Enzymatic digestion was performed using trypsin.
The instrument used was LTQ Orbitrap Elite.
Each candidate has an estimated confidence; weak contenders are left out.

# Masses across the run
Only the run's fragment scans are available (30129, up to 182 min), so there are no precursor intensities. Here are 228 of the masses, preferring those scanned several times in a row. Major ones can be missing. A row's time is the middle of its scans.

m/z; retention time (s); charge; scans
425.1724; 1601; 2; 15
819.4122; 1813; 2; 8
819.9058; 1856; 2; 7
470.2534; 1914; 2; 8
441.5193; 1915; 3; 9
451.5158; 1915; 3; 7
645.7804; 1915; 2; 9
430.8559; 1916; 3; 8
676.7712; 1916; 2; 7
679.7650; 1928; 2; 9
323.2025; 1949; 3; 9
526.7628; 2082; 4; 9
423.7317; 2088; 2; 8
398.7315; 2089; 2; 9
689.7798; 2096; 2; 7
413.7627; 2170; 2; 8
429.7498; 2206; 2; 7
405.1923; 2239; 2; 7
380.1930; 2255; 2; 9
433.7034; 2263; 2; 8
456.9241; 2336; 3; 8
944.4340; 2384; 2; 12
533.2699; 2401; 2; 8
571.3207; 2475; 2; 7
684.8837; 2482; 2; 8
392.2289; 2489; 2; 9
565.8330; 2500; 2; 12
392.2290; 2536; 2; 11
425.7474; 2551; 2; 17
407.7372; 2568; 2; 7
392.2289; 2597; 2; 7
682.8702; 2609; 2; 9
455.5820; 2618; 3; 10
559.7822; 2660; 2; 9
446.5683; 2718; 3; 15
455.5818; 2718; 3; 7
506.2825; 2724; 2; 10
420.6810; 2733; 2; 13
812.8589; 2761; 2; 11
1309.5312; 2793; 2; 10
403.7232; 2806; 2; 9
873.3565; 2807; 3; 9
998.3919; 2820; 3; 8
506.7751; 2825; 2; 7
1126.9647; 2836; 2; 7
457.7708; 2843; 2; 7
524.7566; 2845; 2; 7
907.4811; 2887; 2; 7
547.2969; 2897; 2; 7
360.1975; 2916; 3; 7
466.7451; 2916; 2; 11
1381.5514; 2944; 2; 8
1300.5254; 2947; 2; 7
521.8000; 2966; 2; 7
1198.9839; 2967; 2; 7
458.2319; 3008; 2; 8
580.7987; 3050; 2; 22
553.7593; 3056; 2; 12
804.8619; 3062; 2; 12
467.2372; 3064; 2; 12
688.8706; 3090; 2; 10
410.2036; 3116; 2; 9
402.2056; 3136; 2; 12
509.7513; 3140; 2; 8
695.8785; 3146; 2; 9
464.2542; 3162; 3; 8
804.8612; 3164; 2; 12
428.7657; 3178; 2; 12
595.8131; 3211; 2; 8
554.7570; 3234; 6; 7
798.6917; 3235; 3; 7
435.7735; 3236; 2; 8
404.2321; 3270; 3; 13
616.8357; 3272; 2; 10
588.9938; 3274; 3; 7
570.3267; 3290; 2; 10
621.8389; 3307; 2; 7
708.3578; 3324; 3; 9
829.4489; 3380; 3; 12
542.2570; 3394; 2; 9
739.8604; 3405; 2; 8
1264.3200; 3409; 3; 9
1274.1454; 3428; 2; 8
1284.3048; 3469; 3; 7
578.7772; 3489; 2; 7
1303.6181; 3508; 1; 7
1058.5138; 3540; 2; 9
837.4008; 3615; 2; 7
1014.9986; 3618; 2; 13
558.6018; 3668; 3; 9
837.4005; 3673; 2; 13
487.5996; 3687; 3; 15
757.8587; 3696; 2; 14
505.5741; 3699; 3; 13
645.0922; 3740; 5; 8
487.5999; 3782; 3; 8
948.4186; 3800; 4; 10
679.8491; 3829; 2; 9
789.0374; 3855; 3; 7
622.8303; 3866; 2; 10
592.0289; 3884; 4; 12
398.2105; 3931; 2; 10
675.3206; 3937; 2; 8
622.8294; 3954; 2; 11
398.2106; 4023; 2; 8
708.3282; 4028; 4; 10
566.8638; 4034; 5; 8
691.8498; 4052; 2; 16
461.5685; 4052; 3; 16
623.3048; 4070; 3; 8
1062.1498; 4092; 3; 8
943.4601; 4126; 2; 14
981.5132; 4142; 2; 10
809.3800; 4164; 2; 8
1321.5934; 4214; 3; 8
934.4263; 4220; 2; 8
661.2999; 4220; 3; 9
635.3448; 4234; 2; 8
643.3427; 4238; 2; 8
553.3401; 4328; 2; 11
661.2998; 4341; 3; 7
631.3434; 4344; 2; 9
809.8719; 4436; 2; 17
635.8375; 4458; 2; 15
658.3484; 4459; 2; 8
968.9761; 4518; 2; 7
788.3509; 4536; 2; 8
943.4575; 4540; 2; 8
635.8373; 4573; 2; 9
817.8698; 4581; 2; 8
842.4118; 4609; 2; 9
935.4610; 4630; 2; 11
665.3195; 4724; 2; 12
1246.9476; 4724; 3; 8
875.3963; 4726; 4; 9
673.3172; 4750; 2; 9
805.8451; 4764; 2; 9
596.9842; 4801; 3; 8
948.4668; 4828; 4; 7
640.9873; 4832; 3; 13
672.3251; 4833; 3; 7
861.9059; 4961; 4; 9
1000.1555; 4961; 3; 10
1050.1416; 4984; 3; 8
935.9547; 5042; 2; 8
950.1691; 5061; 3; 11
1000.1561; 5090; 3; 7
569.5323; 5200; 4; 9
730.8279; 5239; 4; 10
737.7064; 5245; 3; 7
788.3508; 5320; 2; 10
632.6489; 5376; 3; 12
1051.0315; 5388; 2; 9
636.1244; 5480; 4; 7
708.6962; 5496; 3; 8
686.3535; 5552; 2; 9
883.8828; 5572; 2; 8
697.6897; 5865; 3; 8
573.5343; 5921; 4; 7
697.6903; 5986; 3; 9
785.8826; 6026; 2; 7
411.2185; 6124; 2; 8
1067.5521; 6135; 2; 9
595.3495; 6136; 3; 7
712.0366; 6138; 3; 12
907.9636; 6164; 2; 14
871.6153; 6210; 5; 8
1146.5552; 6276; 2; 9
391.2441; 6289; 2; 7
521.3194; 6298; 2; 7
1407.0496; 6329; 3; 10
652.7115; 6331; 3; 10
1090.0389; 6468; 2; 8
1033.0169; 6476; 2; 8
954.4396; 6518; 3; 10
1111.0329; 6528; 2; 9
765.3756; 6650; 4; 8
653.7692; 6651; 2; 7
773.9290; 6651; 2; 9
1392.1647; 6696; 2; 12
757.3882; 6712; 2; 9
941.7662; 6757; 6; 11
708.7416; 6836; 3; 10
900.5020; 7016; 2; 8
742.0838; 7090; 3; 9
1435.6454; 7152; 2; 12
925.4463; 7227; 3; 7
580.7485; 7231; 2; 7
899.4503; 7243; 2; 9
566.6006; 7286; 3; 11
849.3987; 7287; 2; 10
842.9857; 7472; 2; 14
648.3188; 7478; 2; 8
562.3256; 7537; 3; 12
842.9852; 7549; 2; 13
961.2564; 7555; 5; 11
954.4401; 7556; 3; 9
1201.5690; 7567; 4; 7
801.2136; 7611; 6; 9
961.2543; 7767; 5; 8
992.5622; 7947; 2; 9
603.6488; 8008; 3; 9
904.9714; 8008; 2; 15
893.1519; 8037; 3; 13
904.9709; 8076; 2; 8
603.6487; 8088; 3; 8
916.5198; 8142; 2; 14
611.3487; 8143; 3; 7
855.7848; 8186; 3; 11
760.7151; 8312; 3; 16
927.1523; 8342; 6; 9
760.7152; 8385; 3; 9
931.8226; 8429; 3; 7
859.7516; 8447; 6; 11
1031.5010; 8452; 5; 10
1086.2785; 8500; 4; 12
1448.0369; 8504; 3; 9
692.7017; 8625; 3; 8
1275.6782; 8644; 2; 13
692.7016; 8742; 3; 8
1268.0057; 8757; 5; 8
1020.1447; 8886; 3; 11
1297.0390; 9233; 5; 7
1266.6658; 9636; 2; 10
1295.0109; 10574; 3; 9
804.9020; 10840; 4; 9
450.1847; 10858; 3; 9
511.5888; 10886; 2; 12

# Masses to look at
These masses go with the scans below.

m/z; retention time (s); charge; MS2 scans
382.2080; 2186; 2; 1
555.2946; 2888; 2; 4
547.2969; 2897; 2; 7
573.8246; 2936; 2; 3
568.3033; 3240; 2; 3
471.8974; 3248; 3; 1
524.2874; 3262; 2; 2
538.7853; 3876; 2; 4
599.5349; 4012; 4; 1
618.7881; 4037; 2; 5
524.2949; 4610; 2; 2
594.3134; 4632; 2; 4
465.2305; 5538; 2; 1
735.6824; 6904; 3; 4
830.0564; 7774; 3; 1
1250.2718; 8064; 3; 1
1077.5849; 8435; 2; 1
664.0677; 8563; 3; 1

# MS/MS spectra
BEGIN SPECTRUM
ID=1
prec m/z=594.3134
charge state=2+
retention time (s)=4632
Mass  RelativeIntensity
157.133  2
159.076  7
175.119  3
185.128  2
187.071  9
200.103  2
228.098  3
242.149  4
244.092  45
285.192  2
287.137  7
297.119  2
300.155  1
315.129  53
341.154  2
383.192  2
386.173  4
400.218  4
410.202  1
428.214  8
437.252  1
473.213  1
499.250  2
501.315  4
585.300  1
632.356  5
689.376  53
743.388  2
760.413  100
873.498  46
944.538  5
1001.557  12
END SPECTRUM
Peptide: DAGAIAGMNVLR (confident, 99%)
Fragment matches: 157.133 is int. AI-CO, 159.076 is a2, 175.119 is y1, 185.128 is int. AI, 187.071 is b2, 200.103 is int. AGA, 242.149 is int. GAI, 244.092 is b3, 287.137 is a4, 297.119 is b4-H2O, 315.129 is b4, 400.218 is a5, 410.202 is b5-H2O, 428.214 is b5, 437.252 is y8++, 499.250 is b6, 501.315 is y4, 632.356 is y5, 689.376 is y6, 743.388 is y7-NH3, 760.413 is y7, 873.498 is y8, 944.538 is y9, 1001.557 is y10

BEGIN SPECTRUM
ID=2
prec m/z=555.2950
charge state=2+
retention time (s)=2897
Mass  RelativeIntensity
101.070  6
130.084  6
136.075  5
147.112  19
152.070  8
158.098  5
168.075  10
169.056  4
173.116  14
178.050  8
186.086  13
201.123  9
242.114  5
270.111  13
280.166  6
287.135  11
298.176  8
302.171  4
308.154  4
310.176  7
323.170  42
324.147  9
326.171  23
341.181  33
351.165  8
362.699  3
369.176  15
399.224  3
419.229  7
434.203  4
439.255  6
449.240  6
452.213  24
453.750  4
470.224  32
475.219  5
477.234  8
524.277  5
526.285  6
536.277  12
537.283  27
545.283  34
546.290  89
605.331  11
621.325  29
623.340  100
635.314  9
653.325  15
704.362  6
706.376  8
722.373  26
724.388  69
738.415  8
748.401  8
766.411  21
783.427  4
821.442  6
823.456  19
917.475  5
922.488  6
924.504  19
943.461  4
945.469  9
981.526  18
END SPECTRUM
Peptide: unidentified

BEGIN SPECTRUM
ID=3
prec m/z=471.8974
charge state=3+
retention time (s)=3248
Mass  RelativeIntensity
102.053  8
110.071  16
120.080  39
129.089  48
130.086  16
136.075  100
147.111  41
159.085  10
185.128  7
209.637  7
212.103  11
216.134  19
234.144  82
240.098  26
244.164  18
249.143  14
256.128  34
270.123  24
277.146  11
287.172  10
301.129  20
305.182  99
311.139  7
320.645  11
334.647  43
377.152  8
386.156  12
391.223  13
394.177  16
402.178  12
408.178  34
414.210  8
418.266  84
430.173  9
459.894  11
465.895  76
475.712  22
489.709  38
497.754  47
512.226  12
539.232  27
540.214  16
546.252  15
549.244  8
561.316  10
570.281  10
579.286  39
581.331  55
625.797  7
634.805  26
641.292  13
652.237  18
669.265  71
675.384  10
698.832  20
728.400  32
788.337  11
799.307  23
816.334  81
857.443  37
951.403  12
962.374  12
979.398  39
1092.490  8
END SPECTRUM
Peptide: QQYHEFYLASK (confident, 99%)
Fragment matches: 110.071 is imm(H), 120.080 is imm(F), 130.086 is y1-NH3, 136.075 is imm(Y), 147.111 is y1, 185.128 is int. LA, 209.637 is y4++, 216.134 is y2-H2O, 234.144 is y2, 240.098 is b2-NH3, 270.123 is b4-H2O++, 287.172 is y3-H2O, 301.129 is int. YH, 305.182 is y3, 311.139 is int. FY, 334.647 is b5-H2O++, 402.178 is b3-H2O, 408.178 is b6-H2O++, 418.266 is y4, 430.173 is int. YHE, 465.895 is precursor-H2O+++, 489.709 is b7-H2O++, 497.754 is y8++, 539.232 is b4-H2O, 546.252 is b8-H2O++, 570.281 is y9-H2O++, 579.286 is y9++, 581.331 is y5, 634.805 is y10-NH3++, 669.265 is b5-NH3, 728.400 is y6, 816.334 is b6-NH3, 857.443 is y7, 979.398 is b7-NH3, 1092.490 is b8-NH3

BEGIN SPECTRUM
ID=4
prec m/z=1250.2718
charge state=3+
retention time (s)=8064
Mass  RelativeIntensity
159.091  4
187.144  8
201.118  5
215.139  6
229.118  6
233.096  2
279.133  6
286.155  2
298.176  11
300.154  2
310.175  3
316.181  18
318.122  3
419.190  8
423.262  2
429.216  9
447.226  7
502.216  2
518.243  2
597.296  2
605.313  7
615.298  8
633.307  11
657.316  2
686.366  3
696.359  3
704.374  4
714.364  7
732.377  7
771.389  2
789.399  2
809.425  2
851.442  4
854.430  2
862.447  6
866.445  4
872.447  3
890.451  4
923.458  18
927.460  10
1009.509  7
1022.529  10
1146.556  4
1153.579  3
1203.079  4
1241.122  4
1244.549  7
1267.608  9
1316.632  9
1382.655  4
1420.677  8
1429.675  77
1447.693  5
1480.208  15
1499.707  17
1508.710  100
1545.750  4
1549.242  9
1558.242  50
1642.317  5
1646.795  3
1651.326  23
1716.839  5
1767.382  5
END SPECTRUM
Peptide: TLTMWVGTPEGGILHFPTYTYDNMVGGGNTNLYK with an M+1 precursor (confident, 99%)
Fragment matches: 159.091 is imm(W), 187.144 is a2, 215.139 is b2, 233.096 is int. TM, 286.155 is int. WV, 298.176 is b3-H2O, 310.175 is y2, 316.181 is b3, 423.262 is y3, 429.216 is b4-H2O, 447.226 is b4, 518.243 is int. TMWV, 605.313 is a5, 615.298 is b5-H2O, 633.307 is b5, 714.364 is b6-H2O, 732.377 is b6, 771.389 is b7-H2O, 789.399 is b7, 809.425 is y7, 862.447 is a8, 866.445 is y8, 872.447 is b8-H2O, 890.451 is b8, 923.458 is y9, 1022.529 is y10, 1153.579 is y11, 1203.079 is y21++, 1267.608 is y12, 1316.632 is y24++, 1382.655 is y13, 1420.677 is y26-H2O++, 1429.675 is y26++, 1480.208 is y27++, 1499.707 is y28-H2O++, 1508.710 is y28++, 1549.242 is y29-H2O++, 1558.242 is y29++, 1716.839 is y31++

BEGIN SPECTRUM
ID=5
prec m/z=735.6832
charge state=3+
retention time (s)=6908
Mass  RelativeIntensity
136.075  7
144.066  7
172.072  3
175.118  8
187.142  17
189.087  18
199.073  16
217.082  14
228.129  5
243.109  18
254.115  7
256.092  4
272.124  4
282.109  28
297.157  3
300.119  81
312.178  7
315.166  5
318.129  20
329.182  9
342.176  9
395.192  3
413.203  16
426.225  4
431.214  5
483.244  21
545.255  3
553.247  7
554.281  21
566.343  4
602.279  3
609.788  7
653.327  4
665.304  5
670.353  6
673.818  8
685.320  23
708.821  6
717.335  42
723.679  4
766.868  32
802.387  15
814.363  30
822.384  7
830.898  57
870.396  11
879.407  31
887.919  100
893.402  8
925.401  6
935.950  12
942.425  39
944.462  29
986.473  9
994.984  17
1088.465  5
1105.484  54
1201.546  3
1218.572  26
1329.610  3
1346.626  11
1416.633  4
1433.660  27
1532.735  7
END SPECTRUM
Peptide: DTTLNGAVSQLYQEMAGNHR (confident, 99%)
Fragment matches: 136.075 is imm(Y), 172.072 is int. NG, 175.118 is y1, 189.087 is a2, 199.073 is b2-H2O, 217.082 is b2, 243.109 is int. NGA, 297.157 is int. VSQ-H2O, 300.119 is b3-H2O, 312.178 is y2, 315.166 is int. VSQ, 318.129 is b3, 329.182 is int. TLN, 342.176 is int. NGAV, 413.203 is b4-H2O, 426.225 is y3, 431.214 is b4, 483.244 is y4, 545.255 is b5, 553.247 is y9++, 554.281 is y5, 602.279 is b6, 609.788 is y10++, 665.304 is y11-NH3++, 673.818 is y11++, 685.320 is y6, 708.821 is y12-NH3++, 717.335 is y12++, 766.868 is y13++, 802.387 is y14++, 814.363 is y7, 822.384 is y15-NH3++, 830.898 is y15++, 879.407 is y16-NH3++, 887.919 is y16++, 925.401 is y8-NH3, 935.950 is y17-NH3++, 942.425 is y8, 944.462 is y17++, 986.473 is y18-NH3++, 994.984 is y18++, 1088.465 is y9-NH3, 1105.484 is y9, 1201.546 is y10-NH3, 1218.572 is y10, 1329.610 is y11-NH3, 1346.626 is y11, 1416.633 is y12-NH3, 1433.660 is y12, 1532.735 is y13

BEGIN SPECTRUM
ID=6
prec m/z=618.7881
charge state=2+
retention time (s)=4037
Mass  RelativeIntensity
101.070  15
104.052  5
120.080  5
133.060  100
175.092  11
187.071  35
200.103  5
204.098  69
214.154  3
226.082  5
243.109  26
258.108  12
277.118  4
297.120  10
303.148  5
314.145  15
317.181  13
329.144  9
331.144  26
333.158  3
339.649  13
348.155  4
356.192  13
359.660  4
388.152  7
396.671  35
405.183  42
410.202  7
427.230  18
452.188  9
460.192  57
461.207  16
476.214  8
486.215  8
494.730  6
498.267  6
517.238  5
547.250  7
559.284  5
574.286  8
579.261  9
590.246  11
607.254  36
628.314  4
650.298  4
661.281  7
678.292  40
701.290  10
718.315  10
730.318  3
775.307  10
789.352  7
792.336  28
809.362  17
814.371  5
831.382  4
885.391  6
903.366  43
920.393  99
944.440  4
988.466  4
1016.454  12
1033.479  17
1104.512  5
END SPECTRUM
Peptide: MAQEFANQLAN (confident, 99%)
Fragment matches: 101.070 is imm(Q), 104.052 is imm(M), 120.080 is imm(F), 133.060 is y1, 175.092 is a2, 187.071 is y2-NH3, 200.103 is int. AQ, 204.098 is y2, 243.109 is int. NQ, 258.108 is int. QE, 277.118 is int. EF, 303.148 is a3, 314.145 is int. ANQ, 317.181 is y3, 329.144 is int. AQE, 331.144 is b3, 333.158 is int. FAN, 348.155 is int. EFA, 356.192 is int. NQL, 427.230 is y4-H2O, 460.192 is b4, 476.214 is int. AQEF, 559.284 is y5, 579.261 is a5, 607.254 is b5, 650.298 is a6, 678.292 is b6, 775.307 is b7-NH3, 792.336 is b7, 903.366 is b8-NH3, 920.393 is b8, 1016.454 is b9-NH3, 1033.479 is b9, 1104.512 is b10

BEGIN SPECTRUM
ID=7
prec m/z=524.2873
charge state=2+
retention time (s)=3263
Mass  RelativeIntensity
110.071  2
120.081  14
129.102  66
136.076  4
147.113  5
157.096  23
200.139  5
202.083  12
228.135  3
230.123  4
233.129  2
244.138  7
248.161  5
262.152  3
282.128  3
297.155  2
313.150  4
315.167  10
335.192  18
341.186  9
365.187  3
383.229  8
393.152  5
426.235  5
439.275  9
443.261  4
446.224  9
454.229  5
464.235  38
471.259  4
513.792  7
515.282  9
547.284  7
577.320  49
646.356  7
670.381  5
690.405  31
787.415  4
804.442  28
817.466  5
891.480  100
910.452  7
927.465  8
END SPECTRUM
Peptide: GVSNLIESTK (confident, 99%)
Fragment matches: 129.102 is a2, 147.113 is y1, 157.096 is b2, 200.139 is int. NL-CO, 202.083 is int. SN, 228.135 is int. NL, 248.161 is y2, 297.155 is int. SNL-H2O, 315.167 is int. SNL, 335.192 is y3, 443.261 is a5, 446.224 is y4-H2O, 454.229 is b5-NH3, 464.235 is y4, 471.259 is b5, 515.282 is precursor-H2O++, 577.320 is y5, 690.405 is y6, 787.415 is y7-NH3, 804.442 is y7, 891.480 is y8

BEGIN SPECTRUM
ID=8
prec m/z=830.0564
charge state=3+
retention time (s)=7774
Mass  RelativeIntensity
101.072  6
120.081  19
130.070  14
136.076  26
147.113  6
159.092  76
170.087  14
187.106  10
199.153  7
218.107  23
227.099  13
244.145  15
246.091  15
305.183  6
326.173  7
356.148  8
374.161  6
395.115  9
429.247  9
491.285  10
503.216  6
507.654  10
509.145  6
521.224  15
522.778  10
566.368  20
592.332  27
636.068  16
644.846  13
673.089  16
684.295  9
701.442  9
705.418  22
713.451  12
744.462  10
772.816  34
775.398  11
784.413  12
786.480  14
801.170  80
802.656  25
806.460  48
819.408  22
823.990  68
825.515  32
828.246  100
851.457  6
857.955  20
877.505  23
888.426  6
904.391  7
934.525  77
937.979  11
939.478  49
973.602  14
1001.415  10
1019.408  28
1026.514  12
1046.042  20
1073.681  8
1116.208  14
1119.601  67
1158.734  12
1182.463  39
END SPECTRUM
Peptide: NMC(mmts)NVYFDLSLLNHSNDQLAK with an M+3 precursor (probable, 85%); else anything else (unlikely, 15%)
Fragment matches: 101.072 is imm(Q), 120.081 is imm(F), 136.076 is imm(Y), 147.113 is y1, 246.091 is b2, 775.398 is y7, 784.413 is y14++, 857.955 is y15++, 939.478 is y16++, 1026.514 is y9, 1046.042 is y18++

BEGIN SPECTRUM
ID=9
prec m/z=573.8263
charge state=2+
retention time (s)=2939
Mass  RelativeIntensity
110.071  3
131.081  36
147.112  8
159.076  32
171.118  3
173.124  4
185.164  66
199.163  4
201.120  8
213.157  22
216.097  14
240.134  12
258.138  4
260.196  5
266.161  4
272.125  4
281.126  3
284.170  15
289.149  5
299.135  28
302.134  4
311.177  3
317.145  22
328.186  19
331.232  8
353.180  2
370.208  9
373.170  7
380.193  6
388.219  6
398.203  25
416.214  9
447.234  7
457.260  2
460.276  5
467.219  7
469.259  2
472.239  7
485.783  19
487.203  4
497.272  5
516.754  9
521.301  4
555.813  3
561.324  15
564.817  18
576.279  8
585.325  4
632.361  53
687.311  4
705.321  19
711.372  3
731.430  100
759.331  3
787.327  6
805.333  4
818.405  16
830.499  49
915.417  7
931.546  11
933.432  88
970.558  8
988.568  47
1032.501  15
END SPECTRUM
Peptide: SAGTVVATEAIK (probable, 90%)
Fragment matches: 131.081 is a2, 147.112 is y1, 159.076 is b2, 216.097 is b3, 260.196 is y2, 289.149 is a4, 299.135 is b4-H2O, 302.134 is int. ATE, 317.145 is b4, 331.232 is y3, 373.170 is int. ATEA, 388.219 is a5, 398.203 is b5-H2O, 416.214 is b5, 460.276 is y4, 485.783 is y10-H2O++, 497.272 is b6-H2O, 521.301 is y11-H2O++, 561.324 is y5, 564.817 is precursor-H2O++, 632.361 is y6, 731.430 is y7, 830.499 is y8, 931.546 is y9, 970.558 is y10-H2O, 988.568 is y10

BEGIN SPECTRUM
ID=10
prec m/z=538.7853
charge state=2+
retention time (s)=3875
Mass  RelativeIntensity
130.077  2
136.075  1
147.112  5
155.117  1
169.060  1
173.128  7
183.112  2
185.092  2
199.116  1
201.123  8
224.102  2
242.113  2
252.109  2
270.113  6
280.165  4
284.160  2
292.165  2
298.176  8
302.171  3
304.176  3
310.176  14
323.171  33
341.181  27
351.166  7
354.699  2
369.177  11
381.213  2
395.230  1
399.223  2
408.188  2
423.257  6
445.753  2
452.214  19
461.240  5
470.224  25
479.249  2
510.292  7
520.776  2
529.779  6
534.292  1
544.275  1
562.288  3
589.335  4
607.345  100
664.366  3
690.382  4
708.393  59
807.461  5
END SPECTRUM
Peptide: (pyro)-QGTVTPSLYK (confident, 99%)
Fragment matches: 136.075 is imm(Y), 147.112 is y1, 169.060 is b2, 173.128 is int. TV-CO, 183.112 is int. TV-H2O, 185.092 is int. PS, 201.123 is int. TV, 242.113 is a3, 280.165 is int. VTP-H2O, 284.160 is int. TVT-H2O, 292.165 is y2-H2O, 298.176 is int. VTP, 302.171 is int. TVT, 304.176 is y5++, 310.176 is y2, 341.181 is a4, 351.166 is b4-H2O, 354.699 is y6++, 369.177 is b4, 395.230 is y7-H2O++, 399.223 is int. TVTP, 423.257 is y3, 445.753 is y8-H2O++, 452.214 is b5-H2O, 461.240 is int. PSLY, 470.224 is b5, 510.292 is y4, 529.779 is precursor-H2O++, 589.335 is y5-H2O, 607.345 is y5, 690.382 is y6-H2O, 708.393 is y6, 807.461 is y7

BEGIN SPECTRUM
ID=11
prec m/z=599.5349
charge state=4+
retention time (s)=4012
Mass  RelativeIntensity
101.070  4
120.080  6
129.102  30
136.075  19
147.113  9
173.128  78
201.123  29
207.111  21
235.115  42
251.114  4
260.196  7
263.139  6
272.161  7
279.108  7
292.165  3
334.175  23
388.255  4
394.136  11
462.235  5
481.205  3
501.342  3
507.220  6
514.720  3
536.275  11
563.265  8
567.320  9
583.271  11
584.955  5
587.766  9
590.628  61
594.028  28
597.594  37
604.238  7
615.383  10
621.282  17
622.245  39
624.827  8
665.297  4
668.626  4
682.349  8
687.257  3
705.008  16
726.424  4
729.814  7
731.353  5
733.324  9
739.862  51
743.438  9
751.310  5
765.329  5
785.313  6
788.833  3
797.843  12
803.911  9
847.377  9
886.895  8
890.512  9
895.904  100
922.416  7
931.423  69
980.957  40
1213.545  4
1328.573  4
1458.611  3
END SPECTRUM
Peptide: TVAYVAPVEHDHQEEIDEWK (confident, 99%)
Fragment matches: 101.070 is imm(Q), 129.102 is y1-H2O, 136.075 is imm(Y), 147.113 is y1, 173.128 is a2, 201.123 is b2, 263.139 is int. YV, 272.161 is b3, 334.175 is int. VAY, 462.235 is y3, 481.205 is int. VEHD, 621.282 is y15+++, 733.324 is y11++, 788.833 is y12-H2O++, 797.843 is y12++, 847.377 is y13++, 886.895 is y14-H2O++, 895.904 is y14++, 922.416 is y15-H2O++, 931.423 is y15++, 980.957 is y16++, 1213.545 is y9, 1328.573 is y10

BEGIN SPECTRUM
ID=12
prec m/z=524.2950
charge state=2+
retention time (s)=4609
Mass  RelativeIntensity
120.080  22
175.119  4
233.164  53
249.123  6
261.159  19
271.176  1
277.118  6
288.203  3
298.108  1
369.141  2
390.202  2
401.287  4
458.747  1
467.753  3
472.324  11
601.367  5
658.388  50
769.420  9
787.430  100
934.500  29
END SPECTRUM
Peptide: LFEGEALIR (confident, 99%)
Fragment matches: 120.080 is imm(F), 175.119 is y1, 233.164 is a2, 249.123 is int. FE-CO, 261.159 is b2, 271.176 is y2-NH3, 277.118 is int. FE, 288.203 is y2, 390.202 is b3, 401.287 is y3, 458.747 is y8-H2O++, 467.753 is y8++, 472.324 is y4, 601.367 is y5, 658.388 is y6, 769.420 is y7-H2O, 787.430 is y7, 934.500 is y8

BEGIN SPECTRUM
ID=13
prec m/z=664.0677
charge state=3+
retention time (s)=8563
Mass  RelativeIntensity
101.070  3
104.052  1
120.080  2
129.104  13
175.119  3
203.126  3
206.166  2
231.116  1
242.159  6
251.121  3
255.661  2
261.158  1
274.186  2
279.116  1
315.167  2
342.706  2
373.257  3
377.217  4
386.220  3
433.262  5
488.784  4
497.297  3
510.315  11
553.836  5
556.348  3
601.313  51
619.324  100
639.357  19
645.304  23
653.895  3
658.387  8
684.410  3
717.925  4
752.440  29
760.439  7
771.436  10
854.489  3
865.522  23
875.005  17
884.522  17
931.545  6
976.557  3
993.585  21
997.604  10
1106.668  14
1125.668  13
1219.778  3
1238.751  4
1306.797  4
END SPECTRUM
Peptide: KISNIQSILQILEHVVR (confident, 99%)
Fragment matches: 101.070 is imm(Q), 175.119 is y1, 255.661 is y4++, 274.186 is y2, 315.167 is int. ISN, 342.706 is b6++, 373.257 is y3, 377.217 is b7-H2O++, 386.220 is b7++, 433.262 is y7++, 488.784 is y8-NH3++, 497.297 is y8++, 510.315 is y4, 553.836 is y9++, 556.348 is b5, 639.357 is y5, 653.895 is y11++, 658.387 is precursor-NH3+++, 684.410 is b6, 717.925 is y12++, 752.440 is y6, 771.436 is b7, 865.522 is y7, 875.005 is y15++, 884.522 is b8, 931.545 is y16++, 976.557 is y8-NH3, 993.585 is y8, 997.604 is b9, 1106.668 is y9, 1125.668 is b10, 1238.751 is b11, 1306.797 is y11

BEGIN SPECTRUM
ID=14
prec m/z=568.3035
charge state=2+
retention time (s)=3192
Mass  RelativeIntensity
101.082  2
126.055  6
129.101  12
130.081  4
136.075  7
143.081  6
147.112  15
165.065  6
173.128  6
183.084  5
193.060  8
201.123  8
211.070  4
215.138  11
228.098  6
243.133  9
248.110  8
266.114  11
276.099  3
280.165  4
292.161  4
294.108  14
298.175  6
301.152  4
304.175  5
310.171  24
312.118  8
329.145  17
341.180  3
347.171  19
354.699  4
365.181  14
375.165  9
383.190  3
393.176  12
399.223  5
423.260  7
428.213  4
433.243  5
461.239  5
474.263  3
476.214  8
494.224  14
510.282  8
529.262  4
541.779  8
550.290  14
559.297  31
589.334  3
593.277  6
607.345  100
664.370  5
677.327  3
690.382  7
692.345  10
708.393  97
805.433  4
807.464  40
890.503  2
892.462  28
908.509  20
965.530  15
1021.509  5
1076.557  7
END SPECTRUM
Relative to scan 10, this peptide measures about 59.04 Da heavier. The peaks in common include scan 10's y1, y3, y5, y5++, y6, y6++ and y7. Shifted by that mass: scan 10's b2 to 228.098, b4 to 428.213, b5 to 529.262.
Peptide: (ac)-QGTVTPSLYK (probable, 90%)
Fragment matches: 129.101 is y1-H2O, 136.075 is imm(Y), 143.081 is a1, 147.112 is y1, 173.128 is int. TV-CO, 201.123 is int. TV, 211.070 is b2-NH3, 228.098 is b2, 280.165 is int. VTP-H2O, 298.175 is int. VTP, 301.152 is a3, 304.175 is y5++, 312.118 is b3-NH3, 329.145 is b3, 354.699 is y6++, 399.223 is int. TVTP, 423.260 is y3, 428.213 is b4, 461.239 is int. PSLY, 474.263 is y9-H2O++, 529.262 is b5, 559.297 is precursor-H2O++, 589.334 is y5-H2O, 607.345 is y5, 690.382 is y6-H2O, 708.393 is y6, 807.464 is y7, 890.503 is y8-H2O, 908.509 is y8, 965.530 is y9

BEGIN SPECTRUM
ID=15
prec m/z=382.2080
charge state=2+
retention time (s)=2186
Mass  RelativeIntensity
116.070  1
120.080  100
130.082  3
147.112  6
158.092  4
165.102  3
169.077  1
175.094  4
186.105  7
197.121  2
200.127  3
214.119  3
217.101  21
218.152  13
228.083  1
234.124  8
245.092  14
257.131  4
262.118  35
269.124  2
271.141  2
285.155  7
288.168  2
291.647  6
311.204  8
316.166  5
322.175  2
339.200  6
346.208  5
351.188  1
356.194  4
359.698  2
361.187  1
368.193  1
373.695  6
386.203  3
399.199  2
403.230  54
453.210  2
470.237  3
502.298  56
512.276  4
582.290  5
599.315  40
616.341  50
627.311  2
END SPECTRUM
Peptide: FNVGQAK (confident, 99%)
Fragment matches: 120.080 is imm(F), 147.112 is y1, 214.119 is int. NV, 218.152 is y2, 234.124 is a2, 245.092 is b2-NH3, 262.118 is b2, 271.141 is int. NVG, 285.155 is int. VGQ, 346.208 is y3, 356.194 is int. VGQA, 361.187 is b3, 373.695 is precursor-NH3++, 386.203 is y4-NH3, 399.199 is int. NVGQ, 403.230 is y4, 502.298 is y5, 599.315 is y6-NH3, 616.341 is y6

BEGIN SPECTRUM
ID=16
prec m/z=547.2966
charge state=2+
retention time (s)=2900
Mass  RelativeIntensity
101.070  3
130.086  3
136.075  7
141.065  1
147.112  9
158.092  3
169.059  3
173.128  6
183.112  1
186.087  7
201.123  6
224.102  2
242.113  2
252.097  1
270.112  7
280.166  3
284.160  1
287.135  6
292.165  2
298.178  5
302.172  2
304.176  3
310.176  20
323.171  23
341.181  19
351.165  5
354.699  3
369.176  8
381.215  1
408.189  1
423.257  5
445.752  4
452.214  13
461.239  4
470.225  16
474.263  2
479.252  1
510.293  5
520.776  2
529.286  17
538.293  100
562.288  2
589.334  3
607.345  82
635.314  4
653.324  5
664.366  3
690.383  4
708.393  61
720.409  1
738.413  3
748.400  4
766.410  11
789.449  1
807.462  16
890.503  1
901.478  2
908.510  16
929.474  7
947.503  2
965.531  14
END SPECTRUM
Relative to scan 10, this peptide measures about 17.02 Da heavier. Recurring here: that scan's y2, y3, y4, y5, y5++, y6, y6++ and y7. Moved by the same mass: that scan's b2 to 186.087.
Peptide: QGTVTPSLYK (confident, 99%)
Fragment matches: 101.070 is a1, 130.086 is y1-NH3, 136.075 is imm(Y), 147.112 is y1, 158.092 is a2, 169.059 is b2-NH3, 173.128 is int. TV-CO, 183.112 is int. TV-H2O, 186.087 is b2, 201.123 is int. TV, 280.166 is int. VTP-H2O, 284.160 is int. TVT-H2O, 287.135 is b3, 292.165 is y2-H2O, 298.178 is int. VTP, 302.172 is int. TVT, 304.176 is y5++, 310.176 is y2, 354.699 is y6++, 369.176 is b4-NH3, 423.257 is y3, 445.752 is y8-H2O++, 461.239 is int. PSLY, 470.225 is b5-NH3, 474.263 is y9-H2O++, 510.293 is y4, 538.293 is precursor-H2O++, 589.334 is y5-H2O, 607.345 is y5, 653.324 is b7-H2O, 690.383 is y6-H2O, 708.393 is y6, 766.410 is b8-H2O, 789.449 is y7-H2O, 807.462 is y7, 890.503 is y8-H2O, 908.510 is y8, 929.474 is b9-H2O, 965.531 is y9

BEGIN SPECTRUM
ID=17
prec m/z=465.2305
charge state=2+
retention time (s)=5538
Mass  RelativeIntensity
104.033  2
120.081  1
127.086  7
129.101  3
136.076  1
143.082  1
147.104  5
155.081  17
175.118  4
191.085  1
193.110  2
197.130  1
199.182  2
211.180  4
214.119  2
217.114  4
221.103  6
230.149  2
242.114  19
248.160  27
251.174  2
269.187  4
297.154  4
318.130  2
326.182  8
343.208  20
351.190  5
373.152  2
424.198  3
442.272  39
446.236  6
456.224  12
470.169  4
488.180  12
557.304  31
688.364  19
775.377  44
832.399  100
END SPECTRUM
Peptide: PGSMDVPAR (confident, 99%)
Fragment matches: 127.086 is a2, 155.081 is b2, 175.118 is y1, 214.119 is a3, 242.114 is b3, 326.182 is y3-NH3, 343.208 is y3, 373.152 is b4, 442.272 is y4, 456.224 is precursor-H2O++, 470.169 is b5-H2O, 488.180 is b5, 557.304 is y5, 775.377 is y7, 832.399 is y8

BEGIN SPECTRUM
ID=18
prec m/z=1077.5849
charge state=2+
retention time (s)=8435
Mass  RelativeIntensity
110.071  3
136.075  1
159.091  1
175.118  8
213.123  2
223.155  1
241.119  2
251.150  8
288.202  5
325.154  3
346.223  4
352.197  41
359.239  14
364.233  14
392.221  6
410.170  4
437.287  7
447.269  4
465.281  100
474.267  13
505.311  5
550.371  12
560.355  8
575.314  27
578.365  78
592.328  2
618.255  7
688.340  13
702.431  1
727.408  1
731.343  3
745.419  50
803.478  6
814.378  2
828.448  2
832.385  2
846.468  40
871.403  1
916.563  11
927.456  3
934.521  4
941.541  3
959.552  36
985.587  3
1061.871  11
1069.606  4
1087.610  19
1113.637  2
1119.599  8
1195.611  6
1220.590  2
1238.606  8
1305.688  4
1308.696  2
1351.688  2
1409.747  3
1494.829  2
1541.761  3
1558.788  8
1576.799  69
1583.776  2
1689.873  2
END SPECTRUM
Peptide: TIHLIPQLC(triox)QLTGLTDAIR (probable, 90%)
Fragment matches: 110.071 is imm(H), 175.118 is y1, 223.155 is int. IH-CO, 251.150 is int. IH, 288.202 is y2, 352.197 is b3, 359.239 is y3, 364.233 is int. IHL, 437.287 is a4, 447.269 is b4-H2O, 465.281 is b4, 474.267 is y4, 550.371 is a5, 560.355 is b5-H2O, 575.314 is y5, 578.365 is b5, 618.255 is int. PQLC(triox)Q, 727.408 is y7-H2O, 731.343 is int. PQLC(triox)QL, 745.419 is y7, 803.478 is b7, 846.468 is y8, 916.563 is b8, 941.541 is y9-H2O, 959.552 is y9, 1069.606 is y10-H2O, 1087.610 is y10, 1195.611 is b10, 1220.590 is y11-H2O, 1238.606 is y11, 1308.696 is b11, 1351.688 is y12, 1409.747 is b12, 1558.788 is y14-H2O, 1576.799 is y14, 1689.873 is y15

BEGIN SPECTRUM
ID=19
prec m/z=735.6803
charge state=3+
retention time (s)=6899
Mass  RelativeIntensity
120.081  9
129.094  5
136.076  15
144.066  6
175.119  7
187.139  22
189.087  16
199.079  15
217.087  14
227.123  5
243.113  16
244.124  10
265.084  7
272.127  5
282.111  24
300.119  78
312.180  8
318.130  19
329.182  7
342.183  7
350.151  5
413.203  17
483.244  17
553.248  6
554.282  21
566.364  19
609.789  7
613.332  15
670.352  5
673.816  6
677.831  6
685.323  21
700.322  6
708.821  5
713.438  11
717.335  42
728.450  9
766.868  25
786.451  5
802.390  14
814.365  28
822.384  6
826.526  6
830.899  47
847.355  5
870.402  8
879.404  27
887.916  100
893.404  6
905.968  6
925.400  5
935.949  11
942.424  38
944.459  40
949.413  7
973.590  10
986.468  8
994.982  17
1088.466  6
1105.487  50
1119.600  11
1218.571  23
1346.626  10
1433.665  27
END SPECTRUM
The same precursor as scan 5 and at about the same time. Shared peaks include that scan's y12, y12++, y13++, y14++, y15++, y16++, y17++ and y18++.
Peptide: DTTLNGAVSQLYQEMAGNHR (confident, 99%)
Fragment matches: 136.076 is imm(Y), 175.119 is y1, 189.087 is a2, 300.119 is b3-H2O, 312.180 is y2, 318.130 is b3, 329.182 is int. TLN, 413.203 is b4-H2O, 483.244 is y4, 553.248 is y9++, 554.282 is y5, 609.789 is y10++, 673.816 is y11++, 685.323 is y6, 708.821 is y12-NH3++, 717.335 is y12++, 766.868 is y13++, 802.390 is y14++, 814.365 is y7, 822.384 is y15-NH3++, 830.899 is y15++, 879.404 is y16-NH3++, 887.916 is y16++, 925.400 is y8-NH3, 935.949 is y17-NH3++, 942.424 is y8, 944.459 is y17++, 986.468 is y18-NH3++, 994.982 is y18++, 1088.466 is y9-NH3, 1105.487 is y9, 1218.571 is y10, 1346.626 is y11, 1433.665 is y12

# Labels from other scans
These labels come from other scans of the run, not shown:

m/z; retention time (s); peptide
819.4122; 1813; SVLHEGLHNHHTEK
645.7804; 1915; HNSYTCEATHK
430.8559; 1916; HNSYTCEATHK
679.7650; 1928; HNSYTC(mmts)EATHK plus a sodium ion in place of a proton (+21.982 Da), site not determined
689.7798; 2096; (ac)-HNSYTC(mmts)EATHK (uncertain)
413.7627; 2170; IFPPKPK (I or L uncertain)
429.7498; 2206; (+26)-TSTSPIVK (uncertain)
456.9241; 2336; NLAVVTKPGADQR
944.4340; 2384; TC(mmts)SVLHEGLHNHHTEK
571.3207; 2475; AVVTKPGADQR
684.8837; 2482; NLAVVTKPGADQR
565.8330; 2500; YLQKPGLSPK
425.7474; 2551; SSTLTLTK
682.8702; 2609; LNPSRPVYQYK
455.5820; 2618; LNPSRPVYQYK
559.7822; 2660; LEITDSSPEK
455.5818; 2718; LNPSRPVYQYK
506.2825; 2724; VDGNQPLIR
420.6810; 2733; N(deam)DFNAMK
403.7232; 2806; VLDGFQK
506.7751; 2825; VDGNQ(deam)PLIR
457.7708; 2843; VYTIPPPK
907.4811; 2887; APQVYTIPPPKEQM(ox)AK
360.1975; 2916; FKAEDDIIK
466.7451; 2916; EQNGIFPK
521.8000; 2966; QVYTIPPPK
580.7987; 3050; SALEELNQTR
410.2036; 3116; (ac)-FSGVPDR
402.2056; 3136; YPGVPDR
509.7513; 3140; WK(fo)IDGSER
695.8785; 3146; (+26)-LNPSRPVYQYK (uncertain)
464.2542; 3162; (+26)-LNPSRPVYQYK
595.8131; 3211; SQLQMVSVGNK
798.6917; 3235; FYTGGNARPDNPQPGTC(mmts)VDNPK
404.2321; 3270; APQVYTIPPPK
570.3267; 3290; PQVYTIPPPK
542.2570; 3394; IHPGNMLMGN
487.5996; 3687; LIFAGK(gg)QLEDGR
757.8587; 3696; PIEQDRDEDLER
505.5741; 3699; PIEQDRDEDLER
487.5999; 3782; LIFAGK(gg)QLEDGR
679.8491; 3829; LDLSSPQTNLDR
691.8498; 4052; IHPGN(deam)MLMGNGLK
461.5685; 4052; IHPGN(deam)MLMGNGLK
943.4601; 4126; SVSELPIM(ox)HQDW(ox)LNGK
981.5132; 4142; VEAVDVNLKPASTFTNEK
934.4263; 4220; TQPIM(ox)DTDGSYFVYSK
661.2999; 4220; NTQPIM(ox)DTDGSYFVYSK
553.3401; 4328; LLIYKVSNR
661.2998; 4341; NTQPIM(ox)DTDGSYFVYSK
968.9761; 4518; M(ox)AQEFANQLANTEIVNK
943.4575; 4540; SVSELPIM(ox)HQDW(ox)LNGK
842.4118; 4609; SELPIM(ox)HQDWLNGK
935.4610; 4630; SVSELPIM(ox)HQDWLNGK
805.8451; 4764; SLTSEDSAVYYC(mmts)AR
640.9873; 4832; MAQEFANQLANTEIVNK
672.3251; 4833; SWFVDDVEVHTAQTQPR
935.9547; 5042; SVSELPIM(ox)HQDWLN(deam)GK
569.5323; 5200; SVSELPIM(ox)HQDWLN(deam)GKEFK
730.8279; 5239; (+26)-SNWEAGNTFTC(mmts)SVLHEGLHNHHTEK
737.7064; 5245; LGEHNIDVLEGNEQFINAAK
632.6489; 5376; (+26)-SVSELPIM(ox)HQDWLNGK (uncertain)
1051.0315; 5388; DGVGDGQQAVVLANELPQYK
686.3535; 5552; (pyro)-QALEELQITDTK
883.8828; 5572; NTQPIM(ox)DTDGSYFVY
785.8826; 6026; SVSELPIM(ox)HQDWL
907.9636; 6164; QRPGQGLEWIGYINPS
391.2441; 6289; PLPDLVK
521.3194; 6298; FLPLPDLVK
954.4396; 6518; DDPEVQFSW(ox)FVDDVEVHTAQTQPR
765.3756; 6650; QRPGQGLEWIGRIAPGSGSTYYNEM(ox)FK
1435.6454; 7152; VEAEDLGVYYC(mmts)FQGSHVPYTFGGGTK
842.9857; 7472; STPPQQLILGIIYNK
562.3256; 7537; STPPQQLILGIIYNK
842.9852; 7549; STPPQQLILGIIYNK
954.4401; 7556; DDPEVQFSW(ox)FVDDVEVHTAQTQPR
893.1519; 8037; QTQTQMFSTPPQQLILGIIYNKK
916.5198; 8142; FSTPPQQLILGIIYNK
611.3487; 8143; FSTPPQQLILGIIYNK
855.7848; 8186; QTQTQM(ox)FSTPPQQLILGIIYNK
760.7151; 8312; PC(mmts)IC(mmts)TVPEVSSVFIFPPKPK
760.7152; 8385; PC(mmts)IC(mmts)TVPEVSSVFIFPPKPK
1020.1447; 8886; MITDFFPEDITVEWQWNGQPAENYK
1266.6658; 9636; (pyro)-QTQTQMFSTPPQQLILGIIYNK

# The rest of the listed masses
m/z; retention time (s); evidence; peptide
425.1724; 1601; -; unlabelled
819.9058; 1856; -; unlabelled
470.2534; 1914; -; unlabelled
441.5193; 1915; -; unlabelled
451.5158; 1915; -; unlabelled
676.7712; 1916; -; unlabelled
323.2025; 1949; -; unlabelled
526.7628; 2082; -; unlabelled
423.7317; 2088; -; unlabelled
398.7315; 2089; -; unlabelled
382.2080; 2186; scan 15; FNVGQAK
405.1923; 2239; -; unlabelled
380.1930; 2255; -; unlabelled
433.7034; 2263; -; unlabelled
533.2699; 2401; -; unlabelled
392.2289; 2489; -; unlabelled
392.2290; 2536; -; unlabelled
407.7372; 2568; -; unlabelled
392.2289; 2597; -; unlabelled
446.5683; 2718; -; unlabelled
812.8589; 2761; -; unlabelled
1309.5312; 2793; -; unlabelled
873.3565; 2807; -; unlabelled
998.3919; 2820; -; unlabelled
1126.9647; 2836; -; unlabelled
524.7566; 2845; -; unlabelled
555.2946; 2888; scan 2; unlabelled
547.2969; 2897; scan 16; QGTVTPSLYK
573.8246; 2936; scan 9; SAGTVVATEAIK
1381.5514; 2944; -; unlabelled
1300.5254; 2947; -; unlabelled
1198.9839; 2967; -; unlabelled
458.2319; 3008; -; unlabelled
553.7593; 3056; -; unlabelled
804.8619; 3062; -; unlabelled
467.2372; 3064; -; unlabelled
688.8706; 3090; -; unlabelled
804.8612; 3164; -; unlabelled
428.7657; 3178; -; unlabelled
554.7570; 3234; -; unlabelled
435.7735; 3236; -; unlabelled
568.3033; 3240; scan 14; (ac)-QGTVTPSLYK
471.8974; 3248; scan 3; QQYHEFYLASK
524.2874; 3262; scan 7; GVSNLIESTK
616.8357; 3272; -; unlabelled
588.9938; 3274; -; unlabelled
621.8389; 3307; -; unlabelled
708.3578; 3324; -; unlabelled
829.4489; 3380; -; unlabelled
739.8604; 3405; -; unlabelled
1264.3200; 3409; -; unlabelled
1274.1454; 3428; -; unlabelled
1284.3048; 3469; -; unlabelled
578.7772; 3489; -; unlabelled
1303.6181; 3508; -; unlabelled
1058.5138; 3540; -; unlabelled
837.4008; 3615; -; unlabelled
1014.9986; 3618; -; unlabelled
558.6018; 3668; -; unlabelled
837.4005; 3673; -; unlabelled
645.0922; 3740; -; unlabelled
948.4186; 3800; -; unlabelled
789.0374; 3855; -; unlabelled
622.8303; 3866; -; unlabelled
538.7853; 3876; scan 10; (pyro)-QGTVTPSLYK
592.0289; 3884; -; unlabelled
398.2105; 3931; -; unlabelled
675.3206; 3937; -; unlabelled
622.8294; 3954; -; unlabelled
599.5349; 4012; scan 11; TVAYVAPVEHDHQEEIDEWK
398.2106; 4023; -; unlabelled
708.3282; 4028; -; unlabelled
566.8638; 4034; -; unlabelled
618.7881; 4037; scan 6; MAQEFANQLAN
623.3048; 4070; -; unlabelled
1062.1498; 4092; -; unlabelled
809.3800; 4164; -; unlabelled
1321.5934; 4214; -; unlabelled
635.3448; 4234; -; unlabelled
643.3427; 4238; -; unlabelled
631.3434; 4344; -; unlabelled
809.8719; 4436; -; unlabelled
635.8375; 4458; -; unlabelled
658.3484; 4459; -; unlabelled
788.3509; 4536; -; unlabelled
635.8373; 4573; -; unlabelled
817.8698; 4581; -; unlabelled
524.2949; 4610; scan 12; LFEGEALIR
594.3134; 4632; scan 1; DAGAIAGMNVLR
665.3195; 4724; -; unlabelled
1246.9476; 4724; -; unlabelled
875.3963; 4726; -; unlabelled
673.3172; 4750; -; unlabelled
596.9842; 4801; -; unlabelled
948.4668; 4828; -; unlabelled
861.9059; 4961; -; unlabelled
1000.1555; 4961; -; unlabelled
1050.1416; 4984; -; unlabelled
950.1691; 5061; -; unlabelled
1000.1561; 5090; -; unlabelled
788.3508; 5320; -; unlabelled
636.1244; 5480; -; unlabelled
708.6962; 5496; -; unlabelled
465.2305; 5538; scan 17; PGSMDVPAR
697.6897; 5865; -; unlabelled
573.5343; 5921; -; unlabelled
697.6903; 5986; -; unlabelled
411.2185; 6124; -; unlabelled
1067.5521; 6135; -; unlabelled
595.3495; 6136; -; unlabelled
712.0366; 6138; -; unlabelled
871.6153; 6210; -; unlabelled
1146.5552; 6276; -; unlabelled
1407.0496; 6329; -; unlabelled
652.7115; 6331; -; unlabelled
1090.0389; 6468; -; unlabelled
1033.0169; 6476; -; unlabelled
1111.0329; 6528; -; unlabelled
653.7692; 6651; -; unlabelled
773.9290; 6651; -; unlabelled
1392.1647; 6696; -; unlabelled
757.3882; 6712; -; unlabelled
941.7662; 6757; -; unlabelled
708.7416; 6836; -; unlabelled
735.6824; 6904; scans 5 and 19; DTTLNGAVSQLYQEMAGNHR
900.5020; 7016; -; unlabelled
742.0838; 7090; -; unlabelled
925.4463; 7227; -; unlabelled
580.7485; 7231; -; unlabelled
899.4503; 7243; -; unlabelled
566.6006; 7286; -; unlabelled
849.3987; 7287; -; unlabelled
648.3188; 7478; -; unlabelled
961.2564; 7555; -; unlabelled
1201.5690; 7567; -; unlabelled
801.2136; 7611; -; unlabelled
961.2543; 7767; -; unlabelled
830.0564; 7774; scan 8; NMC(mmts)NVYFDLSLLNHSNDQLAK with an M+3 precursor
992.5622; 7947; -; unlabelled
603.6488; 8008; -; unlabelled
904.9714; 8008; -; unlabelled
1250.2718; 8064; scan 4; TLTMWVGTPEGGILHFPTYTYDNMVGGGNTNLYK with an M+1 precursor
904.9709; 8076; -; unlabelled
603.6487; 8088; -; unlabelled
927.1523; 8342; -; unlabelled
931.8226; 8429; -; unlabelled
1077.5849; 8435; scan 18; TIHLIPQLC(triox)QLTGLTDAIR
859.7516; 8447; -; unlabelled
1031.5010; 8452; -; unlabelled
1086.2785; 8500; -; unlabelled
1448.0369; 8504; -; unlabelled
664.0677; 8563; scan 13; KISNIQSILQILEHVVR
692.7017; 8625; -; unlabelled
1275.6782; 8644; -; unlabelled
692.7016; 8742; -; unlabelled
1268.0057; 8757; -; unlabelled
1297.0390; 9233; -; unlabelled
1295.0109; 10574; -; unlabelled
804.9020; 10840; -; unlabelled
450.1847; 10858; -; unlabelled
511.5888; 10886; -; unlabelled